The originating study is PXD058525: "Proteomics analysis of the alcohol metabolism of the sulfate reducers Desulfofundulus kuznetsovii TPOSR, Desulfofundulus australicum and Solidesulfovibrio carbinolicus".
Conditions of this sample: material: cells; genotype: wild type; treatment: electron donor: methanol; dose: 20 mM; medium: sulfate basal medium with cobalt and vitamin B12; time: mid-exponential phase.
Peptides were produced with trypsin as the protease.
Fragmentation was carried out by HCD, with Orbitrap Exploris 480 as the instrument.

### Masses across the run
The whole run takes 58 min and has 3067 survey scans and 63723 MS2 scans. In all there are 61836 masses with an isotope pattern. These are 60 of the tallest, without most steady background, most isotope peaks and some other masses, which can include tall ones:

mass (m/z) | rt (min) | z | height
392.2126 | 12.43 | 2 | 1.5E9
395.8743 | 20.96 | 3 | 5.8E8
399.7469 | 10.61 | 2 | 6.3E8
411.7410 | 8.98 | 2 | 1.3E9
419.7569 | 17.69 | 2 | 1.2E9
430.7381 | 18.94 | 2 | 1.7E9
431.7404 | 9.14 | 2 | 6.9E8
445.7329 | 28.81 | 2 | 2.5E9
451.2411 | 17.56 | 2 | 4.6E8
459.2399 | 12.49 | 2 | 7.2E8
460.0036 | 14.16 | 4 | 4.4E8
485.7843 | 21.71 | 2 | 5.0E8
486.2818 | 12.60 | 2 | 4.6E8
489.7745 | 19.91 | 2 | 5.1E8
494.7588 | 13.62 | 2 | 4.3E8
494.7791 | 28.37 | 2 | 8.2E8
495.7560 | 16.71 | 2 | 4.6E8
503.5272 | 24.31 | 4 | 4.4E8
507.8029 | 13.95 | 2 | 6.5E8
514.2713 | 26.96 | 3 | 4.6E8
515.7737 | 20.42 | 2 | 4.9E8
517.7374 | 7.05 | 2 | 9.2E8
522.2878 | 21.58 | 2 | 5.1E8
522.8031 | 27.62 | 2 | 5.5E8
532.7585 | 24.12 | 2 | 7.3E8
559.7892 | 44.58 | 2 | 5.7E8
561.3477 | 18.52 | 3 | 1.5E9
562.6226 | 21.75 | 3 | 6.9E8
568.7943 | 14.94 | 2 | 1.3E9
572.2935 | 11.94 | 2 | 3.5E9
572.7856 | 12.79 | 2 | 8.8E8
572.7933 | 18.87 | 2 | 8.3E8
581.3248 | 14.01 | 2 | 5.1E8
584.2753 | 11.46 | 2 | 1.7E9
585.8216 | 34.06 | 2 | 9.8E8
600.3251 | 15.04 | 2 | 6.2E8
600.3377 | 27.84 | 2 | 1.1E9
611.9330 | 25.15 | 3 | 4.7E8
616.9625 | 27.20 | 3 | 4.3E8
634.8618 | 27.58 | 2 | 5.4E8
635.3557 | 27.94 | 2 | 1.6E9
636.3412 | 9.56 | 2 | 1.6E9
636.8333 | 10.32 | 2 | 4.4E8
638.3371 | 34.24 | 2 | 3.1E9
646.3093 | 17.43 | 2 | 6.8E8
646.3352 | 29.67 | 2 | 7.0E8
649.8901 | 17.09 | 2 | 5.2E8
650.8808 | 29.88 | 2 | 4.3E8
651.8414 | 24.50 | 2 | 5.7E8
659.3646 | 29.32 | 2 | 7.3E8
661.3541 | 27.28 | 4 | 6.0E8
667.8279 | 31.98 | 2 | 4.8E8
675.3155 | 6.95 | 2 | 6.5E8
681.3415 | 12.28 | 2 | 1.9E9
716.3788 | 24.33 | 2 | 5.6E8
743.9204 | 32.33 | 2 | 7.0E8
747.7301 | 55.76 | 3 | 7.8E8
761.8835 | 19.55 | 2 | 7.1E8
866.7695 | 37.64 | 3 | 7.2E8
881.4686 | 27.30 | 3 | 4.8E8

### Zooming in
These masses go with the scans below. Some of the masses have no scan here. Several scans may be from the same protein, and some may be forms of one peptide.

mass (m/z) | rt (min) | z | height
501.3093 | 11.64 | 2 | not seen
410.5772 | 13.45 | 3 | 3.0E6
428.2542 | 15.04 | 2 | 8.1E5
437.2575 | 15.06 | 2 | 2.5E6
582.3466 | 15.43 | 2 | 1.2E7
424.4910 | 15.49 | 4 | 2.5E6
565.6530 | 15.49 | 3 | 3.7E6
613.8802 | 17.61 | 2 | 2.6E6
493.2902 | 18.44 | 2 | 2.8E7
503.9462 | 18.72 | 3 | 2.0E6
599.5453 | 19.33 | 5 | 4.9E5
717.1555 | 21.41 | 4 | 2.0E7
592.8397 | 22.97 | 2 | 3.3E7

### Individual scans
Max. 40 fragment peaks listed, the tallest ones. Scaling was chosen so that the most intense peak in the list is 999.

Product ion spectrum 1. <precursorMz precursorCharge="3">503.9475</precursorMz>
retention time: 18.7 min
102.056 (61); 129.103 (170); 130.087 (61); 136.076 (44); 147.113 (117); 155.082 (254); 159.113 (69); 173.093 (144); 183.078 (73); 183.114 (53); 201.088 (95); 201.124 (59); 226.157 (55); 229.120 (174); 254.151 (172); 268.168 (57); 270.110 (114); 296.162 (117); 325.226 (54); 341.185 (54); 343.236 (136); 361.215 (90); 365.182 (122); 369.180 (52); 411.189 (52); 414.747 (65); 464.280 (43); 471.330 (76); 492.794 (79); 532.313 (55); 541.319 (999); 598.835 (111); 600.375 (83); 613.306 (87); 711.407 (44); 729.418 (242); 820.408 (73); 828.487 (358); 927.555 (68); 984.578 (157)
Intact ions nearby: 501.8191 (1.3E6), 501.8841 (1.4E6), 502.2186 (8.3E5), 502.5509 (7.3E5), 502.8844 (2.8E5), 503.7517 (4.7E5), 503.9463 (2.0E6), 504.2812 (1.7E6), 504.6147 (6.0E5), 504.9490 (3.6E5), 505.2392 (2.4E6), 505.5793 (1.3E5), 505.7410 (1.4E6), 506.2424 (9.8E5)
Ion assignments:
541.319	y10++
828.487	y7
155.082	internal-PG
729.418	y6
229.120	internal-LD
254.151	internal-PGV
129.103	y1-H2O
984.578	y9
173.093	a2
343.236	y3
147.113	y1
296.162	b3-H2O
270.110	internal-DPG
598.835	y11++
201.088	b2
600.375	y5
492.794	y9++
471.330	y4
183.078	b2-H2O
927.555	y8
414.747	y7++
102.056	a1
130.087	y1-NH3
201.124	internal-LD-CO
532.313	y10-H2O++
226.157	internal-KP
325.226	y3-H2O
369.180	internal-DPGV
411.189	b4-H2O
711.407	y6-H2O
464.280	y8++
Rank 1: EALDPGVVEEKPVK - very high, 99%

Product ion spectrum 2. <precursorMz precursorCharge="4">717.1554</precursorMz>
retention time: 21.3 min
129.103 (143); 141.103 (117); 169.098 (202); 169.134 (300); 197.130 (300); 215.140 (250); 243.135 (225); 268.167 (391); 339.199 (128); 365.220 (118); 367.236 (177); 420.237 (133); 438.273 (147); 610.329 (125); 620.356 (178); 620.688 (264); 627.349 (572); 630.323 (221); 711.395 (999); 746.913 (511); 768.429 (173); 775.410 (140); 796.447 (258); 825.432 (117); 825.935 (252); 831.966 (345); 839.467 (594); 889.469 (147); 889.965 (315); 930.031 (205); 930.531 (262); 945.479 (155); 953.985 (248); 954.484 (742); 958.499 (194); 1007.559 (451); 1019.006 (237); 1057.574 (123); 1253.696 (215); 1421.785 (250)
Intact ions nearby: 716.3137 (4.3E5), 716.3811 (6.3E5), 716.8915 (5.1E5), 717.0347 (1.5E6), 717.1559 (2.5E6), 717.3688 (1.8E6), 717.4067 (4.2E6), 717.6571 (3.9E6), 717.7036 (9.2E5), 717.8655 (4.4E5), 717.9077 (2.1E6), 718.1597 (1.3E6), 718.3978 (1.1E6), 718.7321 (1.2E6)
Ion assignments:
711.395	y14++
839.467	b9
627.349	y12++
746.913	y15++
1007.559	b11
268.167	internal-PAV
831.966	y17++
169.134	internal-PV-CO
197.130	internal-PV
620.688	y19+++ isotope
930.531	y19++ isotope
796.447	y16++
1421.785	y14
630.323	y6
1253.696	y12
930.031	y19++
169.098	internal-PA
958.499	y9
620.356	y19+++
367.236	internal-PVAV
768.429	b8
438.273	internal-PVAVA
420.237	b9++
1057.574	y10
365.220	internal-PAPV
141.103	internal-PA-CO
Rank 1: AETKPAVAAPAPVAVAPAPVVAEKPDATAR - high, 90%

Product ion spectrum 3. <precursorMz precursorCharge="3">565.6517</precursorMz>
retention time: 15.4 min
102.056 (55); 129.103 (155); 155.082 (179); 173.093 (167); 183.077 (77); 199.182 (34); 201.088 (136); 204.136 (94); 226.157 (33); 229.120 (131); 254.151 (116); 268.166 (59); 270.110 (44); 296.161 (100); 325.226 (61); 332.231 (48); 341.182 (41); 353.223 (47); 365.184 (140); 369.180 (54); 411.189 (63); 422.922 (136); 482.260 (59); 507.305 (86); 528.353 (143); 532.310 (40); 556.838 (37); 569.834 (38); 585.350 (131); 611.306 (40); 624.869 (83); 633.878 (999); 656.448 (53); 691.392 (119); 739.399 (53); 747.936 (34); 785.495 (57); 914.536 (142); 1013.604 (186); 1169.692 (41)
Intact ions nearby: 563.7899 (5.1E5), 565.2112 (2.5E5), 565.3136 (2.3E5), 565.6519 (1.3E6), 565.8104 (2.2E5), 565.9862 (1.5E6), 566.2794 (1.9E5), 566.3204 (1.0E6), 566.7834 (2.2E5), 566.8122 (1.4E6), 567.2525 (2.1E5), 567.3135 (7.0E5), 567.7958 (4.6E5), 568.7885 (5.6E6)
Against scan 1, the neutral mass is about 185.11 Da heavier. Shared peaks include scan 1's b2. Moved by the same mass: that scan's y1 to 332.231 (y3 here), y3 to 528.353 (y5 here), y4 to 656.448 (y6 here), y5 to 785.495 (y7 here), y6 to 914.536 (y8 here).
Ion assignments:
633.878	y12++
1013.604	y9
155.082	internal-PG
173.093	a2
129.103	y1-H2O
528.353	y5
914.536	y8
201.088	b2
585.350	y11++
229.120	internal-LD
691.392	y13++
254.151	internal-PGV
296.161	b3-H2O
204.136	y2
507.305	y9++
624.869	y12-H2O++
183.077	b2-H2O
411.189	b4-H2O
325.226	internal-KPV
482.260	internal-PGVVE
785.495	y7
102.056	a1
369.180	internal-DPGV
656.448	y6
332.231	y3
353.223	internal-PGVV
270.110	internal-DPG
1169.692	y11
611.306	internal-PGVVEE
556.838	y10++
747.936	y14++
226.157	internal-KP
Rank 1: EALDPGVVEEKPVKGK - very high, 99%

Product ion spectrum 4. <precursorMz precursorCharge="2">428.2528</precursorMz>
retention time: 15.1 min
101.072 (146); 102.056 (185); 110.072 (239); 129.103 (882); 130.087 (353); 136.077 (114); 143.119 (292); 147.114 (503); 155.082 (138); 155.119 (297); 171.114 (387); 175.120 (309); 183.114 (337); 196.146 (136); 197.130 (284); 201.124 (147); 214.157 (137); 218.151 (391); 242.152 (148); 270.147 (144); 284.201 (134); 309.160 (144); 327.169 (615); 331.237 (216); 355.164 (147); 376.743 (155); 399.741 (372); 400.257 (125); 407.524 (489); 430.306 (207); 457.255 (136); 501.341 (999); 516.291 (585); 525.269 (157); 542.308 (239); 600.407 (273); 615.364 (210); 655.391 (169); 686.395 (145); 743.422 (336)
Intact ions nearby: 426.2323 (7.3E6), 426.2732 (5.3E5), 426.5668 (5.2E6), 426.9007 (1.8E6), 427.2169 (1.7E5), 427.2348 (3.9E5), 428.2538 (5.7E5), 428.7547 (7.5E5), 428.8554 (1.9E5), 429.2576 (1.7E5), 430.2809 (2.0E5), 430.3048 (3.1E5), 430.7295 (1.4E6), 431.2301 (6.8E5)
Ion assignments:
501.341	y5
129.103	y1-H2O
327.169	a4
147.114	y1
218.151	y2
399.741	y8++
130.087	y1-NH3
600.407	y6
331.237	y3
430.306	y4
525.269	b6
201.124	y2-NH3
355.164	b4
284.201	internal-AVI
Rank 1: GDT[Dehydrated]VAVIAK - low, 50%; GD[Dehydrated]TVAVIAK - low, 40%
These differ only in where the modification sits.

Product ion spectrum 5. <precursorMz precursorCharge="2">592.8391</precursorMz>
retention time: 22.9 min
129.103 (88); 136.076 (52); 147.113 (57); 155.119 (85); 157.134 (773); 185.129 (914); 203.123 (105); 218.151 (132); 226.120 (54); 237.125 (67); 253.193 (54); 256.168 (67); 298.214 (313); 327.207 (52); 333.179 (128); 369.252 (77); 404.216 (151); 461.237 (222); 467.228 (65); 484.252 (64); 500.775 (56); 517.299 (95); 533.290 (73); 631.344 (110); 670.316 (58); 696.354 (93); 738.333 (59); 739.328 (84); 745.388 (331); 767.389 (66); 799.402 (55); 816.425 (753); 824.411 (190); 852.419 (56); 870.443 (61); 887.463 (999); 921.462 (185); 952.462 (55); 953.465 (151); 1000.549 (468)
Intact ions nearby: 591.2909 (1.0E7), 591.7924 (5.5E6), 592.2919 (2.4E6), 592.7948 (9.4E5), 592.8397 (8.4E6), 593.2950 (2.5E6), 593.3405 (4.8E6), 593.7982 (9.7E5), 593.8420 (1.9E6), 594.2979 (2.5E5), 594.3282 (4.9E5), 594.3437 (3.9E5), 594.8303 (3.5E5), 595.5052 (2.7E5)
Ion assignments:
887.463	y9
185.129	b2
157.134	a2
816.425	y8
1000.549	y10
745.388	y7
298.214	b3
404.216	y4
218.151	y2
333.179	y3
631.344	y6
517.299	y5
129.103	y1-H2O
369.252	b4
256.168	internal-LAA
870.443	y9-NH3
147.113	y1
500.775	y10++
799.402	y8-NH3
Rank 1: ALLAANNLADAK - very high, 99%

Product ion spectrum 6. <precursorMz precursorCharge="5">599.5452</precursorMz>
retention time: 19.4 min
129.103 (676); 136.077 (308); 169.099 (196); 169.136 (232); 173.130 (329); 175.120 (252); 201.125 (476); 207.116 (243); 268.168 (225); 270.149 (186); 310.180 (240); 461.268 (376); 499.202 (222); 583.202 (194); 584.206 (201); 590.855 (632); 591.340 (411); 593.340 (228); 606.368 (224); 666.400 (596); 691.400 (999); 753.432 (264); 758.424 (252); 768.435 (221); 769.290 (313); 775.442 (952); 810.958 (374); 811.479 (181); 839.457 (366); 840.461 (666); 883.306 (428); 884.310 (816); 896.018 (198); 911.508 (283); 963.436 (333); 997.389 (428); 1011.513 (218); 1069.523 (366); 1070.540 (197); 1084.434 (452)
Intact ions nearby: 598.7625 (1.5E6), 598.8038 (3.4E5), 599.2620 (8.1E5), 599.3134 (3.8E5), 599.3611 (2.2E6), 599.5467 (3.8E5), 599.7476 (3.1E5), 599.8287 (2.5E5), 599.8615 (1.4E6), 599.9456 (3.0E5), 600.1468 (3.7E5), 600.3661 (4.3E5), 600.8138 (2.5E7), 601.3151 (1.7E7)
Compared with scan 2, this peptide measures about 128.10 Da heavier. Recurring here: that scan's b8 and b9. Moved by the same mass, divided by the ion's charge: scan 2's y6 to 758.424 (y7 here), y12++ to 691.400 (y13++ here), y14++ to 775.442 (y15++ here), y15++ to 810.958 (y16++ here), y17++ to 896.018 (y18++ here).
Ion assignments:
691.400	y13++
775.442	y15++
129.103	y1-H2O
840.461	b27+++
461.268	y13+++
810.958	y16++
839.457	b9
758.424	y7
593.340	y11++
268.168	internal-PAV
768.435	b8
896.018	y18++
811.479	a9
Rank 1: AETKPAVAAPAPVAVAPAPVVAEKPDATARK - high, 90%

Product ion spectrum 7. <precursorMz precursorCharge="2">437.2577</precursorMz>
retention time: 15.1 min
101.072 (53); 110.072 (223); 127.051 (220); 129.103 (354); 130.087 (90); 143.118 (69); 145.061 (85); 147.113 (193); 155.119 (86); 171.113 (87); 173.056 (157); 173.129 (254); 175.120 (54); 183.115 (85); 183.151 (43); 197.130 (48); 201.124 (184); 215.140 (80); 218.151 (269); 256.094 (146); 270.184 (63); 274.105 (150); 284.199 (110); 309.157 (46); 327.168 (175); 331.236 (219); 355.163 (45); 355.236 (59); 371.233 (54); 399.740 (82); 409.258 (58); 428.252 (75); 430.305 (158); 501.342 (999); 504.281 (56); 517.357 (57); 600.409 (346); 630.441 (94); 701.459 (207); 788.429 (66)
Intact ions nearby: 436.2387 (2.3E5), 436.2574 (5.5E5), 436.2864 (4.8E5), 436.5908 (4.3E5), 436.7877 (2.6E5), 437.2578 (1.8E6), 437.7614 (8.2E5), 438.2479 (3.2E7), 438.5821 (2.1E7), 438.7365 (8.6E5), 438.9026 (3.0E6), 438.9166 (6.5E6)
Ion assignments:
501.342	y5
129.103	y1-H2O
600.409	y6
218.151	y2
331.236	y3
701.459	y7
147.113	y1
201.124	y2-NH3
430.305	y4
173.056	b2
274.105	b3
256.094	b3-H2O
284.199	internal-AVI
130.087	y1-NH3
171.113	internal-VA
145.061	a2
399.740	y8-H2O++
428.252	prec-H2O++
143.118	internal-VA-CO
270.184	internal-VAV
355.236	internal-AVIA
371.233	internal-TVAV
355.163	b4-H2O
Rank 1: GDTVAVIAK - very high, 99%

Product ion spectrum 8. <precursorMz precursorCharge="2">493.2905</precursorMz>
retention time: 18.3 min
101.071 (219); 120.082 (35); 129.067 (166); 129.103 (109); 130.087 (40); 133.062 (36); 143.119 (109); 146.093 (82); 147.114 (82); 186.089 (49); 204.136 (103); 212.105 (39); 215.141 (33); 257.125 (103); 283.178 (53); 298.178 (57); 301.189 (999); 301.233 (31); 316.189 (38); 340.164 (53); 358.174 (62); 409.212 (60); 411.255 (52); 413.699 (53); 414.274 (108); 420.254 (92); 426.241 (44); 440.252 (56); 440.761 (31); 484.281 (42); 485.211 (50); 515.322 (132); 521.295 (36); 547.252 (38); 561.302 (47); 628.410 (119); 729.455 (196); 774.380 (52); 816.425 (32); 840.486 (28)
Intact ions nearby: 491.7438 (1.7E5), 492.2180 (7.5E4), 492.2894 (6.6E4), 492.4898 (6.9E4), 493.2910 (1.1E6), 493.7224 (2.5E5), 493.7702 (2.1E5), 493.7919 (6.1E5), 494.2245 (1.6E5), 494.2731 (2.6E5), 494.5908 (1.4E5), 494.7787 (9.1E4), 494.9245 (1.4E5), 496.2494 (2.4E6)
Ion assignments:
301.189	y3
101.071	a2
729.455	y7
129.067	b2
515.322	y5
628.410	y6
129.103	y1-H2O
414.274	y4
204.136	y2
257.125	b3
420.254	y8-H2O++
147.114	y1
358.174	b4
298.178	internal-TLT-H2O
340.164	b4-H2O
283.178	y3-H2O
186.089	internal-GQ
484.281	prec-H2O++
130.087	y1-NH3
316.189	internal-TLT
215.141	internal-TL
840.486	y8-NH3
Rank 1: AGQTLTIPGK - very high, 99%

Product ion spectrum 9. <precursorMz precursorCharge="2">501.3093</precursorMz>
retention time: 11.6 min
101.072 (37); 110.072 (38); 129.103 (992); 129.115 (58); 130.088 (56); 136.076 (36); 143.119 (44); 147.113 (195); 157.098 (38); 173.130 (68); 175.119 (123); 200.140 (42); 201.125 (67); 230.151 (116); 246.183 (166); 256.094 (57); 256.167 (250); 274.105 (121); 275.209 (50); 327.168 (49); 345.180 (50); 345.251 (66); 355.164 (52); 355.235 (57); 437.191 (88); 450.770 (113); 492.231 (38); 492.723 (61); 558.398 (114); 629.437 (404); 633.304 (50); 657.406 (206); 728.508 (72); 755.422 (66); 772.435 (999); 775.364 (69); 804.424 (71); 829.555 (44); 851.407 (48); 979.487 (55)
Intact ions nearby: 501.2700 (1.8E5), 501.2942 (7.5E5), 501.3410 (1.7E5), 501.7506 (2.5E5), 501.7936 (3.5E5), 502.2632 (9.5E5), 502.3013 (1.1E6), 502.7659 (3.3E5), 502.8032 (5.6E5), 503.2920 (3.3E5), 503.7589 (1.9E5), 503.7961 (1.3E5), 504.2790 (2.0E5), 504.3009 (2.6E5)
Compared with scan 7, the neutral mass is about 128.10 Da heavier. Recurring here: that scan's b3 and y1. Moved by the same mass: scan 7's y4 to 558.398 (y5 here), y5 to 629.437 (y6 here), y6 to 728.508 (y7 here), y7 to 829.555 (y8 here).
Ion assignments:
129.103	y1-H2O
629.437	y6
147.113	y1
274.105	b3
558.398	y5
728.508	y7
256.094	b3-H2O
355.235	internal-AVIA
130.088	y1-NH3
355.164	b4-H2O
275.209	y2
829.555	y8
Rank 1: GDTVAVIAKK - very high, 99%

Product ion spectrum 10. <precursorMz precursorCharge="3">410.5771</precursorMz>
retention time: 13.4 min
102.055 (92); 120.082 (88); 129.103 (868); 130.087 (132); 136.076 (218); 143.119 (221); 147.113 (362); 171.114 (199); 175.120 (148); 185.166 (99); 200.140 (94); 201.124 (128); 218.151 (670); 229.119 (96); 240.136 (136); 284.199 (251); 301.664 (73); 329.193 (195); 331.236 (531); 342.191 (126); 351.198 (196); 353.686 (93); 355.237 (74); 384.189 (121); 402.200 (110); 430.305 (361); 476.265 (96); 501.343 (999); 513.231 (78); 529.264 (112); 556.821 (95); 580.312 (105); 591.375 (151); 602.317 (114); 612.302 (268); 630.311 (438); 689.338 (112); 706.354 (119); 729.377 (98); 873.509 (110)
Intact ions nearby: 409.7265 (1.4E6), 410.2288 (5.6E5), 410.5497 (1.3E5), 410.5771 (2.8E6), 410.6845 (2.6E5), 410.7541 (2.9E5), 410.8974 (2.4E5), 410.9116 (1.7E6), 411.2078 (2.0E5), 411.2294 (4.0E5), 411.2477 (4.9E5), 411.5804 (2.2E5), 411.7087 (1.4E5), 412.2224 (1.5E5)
Against scan 7, this peptide measures about 356.21 Da heavier. Shared peaks include scan 7's y1, y2, y3, y4 and y5. Shifted by that mass: scan 7's b2 to 529.264 (b5 here), b3 to 630.311 (b6 here).
Ion assignments:
501.343	y5
129.103	y1-H2O
218.151	y2
331.236	y3
630.311	b6
147.113	y1
430.305	y4
612.302	b6-H2O
284.199	internal-AVI
143.119	internal-VA-CO
171.114	internal-VA
130.087	y1-NH3
201.124	a2
602.317	a6
529.264	b5
402.200	internal-KGDT
873.509	y9
729.377	b7
229.119	b2
556.821	y11-H2O++
200.140	y2-H2O
102.055	E immonium
355.237	internal-AVIA
Rank 1: VEKGDTVAVIAK - very high, 99%

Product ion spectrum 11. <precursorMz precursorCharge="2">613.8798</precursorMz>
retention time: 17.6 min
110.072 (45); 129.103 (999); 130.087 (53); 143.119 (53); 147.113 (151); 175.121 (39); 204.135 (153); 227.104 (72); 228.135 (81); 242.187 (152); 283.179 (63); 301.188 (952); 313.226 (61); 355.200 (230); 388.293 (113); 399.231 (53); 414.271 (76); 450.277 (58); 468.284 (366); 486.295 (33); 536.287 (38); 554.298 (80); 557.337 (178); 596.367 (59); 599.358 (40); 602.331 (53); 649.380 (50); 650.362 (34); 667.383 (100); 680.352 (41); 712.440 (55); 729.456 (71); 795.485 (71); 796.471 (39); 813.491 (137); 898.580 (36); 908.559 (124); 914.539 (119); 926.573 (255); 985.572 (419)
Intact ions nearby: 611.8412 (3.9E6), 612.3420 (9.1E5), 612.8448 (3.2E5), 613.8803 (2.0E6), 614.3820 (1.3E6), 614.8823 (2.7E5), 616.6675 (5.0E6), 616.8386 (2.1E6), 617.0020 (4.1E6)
Relative to scan 8, the neutral mass is about 241.18 Da heavier. The peaks in common include scan 8's y1, y2, y3, y4 and y7. Moved by the same mass: that scan's b4 to 599.358 (b6 here).
Ion assignments:
129.103	y1-H2O
301.188	y3
985.572	y10
926.573	b9
557.337	y11++
204.135	y2
242.187	b2
147.113	y1
813.491	b8
908.559	b9-H2O
914.539	y9
414.271	y4
729.456	y7
795.485	b8-H2O
283.179	y3-H2O
313.226	b3
712.440	b7
130.087	y1-NH3
599.358	b6
898.580	a9
Rank 1: LKAGQTLTIPGK - very high, 99%

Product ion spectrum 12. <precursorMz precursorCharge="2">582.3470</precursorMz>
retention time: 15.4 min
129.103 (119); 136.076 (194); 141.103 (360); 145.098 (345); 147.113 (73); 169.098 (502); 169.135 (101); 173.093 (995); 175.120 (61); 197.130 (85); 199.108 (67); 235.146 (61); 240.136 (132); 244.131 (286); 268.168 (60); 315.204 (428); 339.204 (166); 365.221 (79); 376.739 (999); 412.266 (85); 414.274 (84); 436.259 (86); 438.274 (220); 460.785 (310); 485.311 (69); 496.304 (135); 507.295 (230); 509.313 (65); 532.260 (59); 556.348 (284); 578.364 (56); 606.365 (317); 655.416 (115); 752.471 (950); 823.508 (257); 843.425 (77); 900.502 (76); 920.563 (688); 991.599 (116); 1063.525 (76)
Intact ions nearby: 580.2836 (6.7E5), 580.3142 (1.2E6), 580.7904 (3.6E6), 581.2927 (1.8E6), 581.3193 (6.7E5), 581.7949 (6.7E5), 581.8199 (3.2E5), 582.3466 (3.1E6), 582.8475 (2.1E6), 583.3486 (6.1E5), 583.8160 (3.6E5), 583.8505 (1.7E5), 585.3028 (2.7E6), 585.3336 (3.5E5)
Ion assignments:
376.739	y8++
173.093	b2
752.471	y8
920.563	y10
169.098	internal-AP
315.204	y3
141.103	internal-AP-CO
145.098	a2
460.785	y10++
244.131	b3
556.348	y6
823.508	y9
507.295	internal-PAPVAA
438.274	internal-PVAAV
339.204	internal-APVA
496.304	y11++
240.136	internal-AAP
129.103	y1-H2O
991.599	y11
655.416	y7
169.135	internal-PV-CO
436.259	internal-PAPVA
197.130	internal-PV
414.274	y4
365.221	internal-PAPV
147.113	y1
485.311	y5
268.168	internal-APV
Rank 1: TAAPAPVAAVPAK - very high, 99%

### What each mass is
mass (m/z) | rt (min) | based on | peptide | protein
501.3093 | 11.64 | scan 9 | GDTVAVIAKK | Peptidoglycan-binding protein (A0A4P6HG23)
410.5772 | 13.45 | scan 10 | VEKGDTVAVIAK | Peptidoglycan-binding protein (A0A4P6HG23)
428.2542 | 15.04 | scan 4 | GDT[Dehydrated]VAVIAK (site uncertain) | Peptidoglycan-binding protein (A0A4P6HG23)
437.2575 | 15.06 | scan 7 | GDTVAVIAK | Peptidoglycan-binding protein (A0A4P6HG23)
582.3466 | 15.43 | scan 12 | TAAPAPVAAVPAK | Peptidoglycan-binding protein (A0A4P6HG23)
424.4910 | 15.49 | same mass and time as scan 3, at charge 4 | EALDPGVVEEKPVKGK | Peptidoglycan-binding protein (A0A4P6HG23)
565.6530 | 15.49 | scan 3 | EALDPGVVEEKPVKGK | Peptidoglycan-binding protein (A0A4P6HG23)
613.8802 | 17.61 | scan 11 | LKAGQTLTIPGK | Peptidoglycan-binding protein (A0A4P6HG23)
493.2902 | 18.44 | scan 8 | AGQTLTIPGK | Peptidoglycan-binding protein (A0A4P6HG23)
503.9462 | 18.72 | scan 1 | EALDPGVVEEKPVK | Peptidoglycan-binding protein (A0A4P6HG23)
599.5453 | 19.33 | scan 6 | AETKPAVAAPAPVAVAPAPVVAEKPDATARK | Peptidoglycan-binding protein (A0A4P6HG23)
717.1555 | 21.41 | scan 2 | AETKPAVAAPAPVAVAPAPVVAEKPDATAR | Peptidoglycan-binding protein (A0A4P6HG23)
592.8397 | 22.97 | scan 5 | ALLAANNLADAK | Peptidoglycan-binding protein (A0A4P6HG23)

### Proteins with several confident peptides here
- Scans 1, 2, 3, 4, 5, 6, 7, 8, 9, 10, 11 and 12: 11 peptides of Peptidoglycan-binding protein (C3Y92_01595, A0A4P6HG23, Solidesulfovibrio carbinolicus). These scans cover residues 49-61, 68-79, 81-136 and 141-156 of its 306 residues.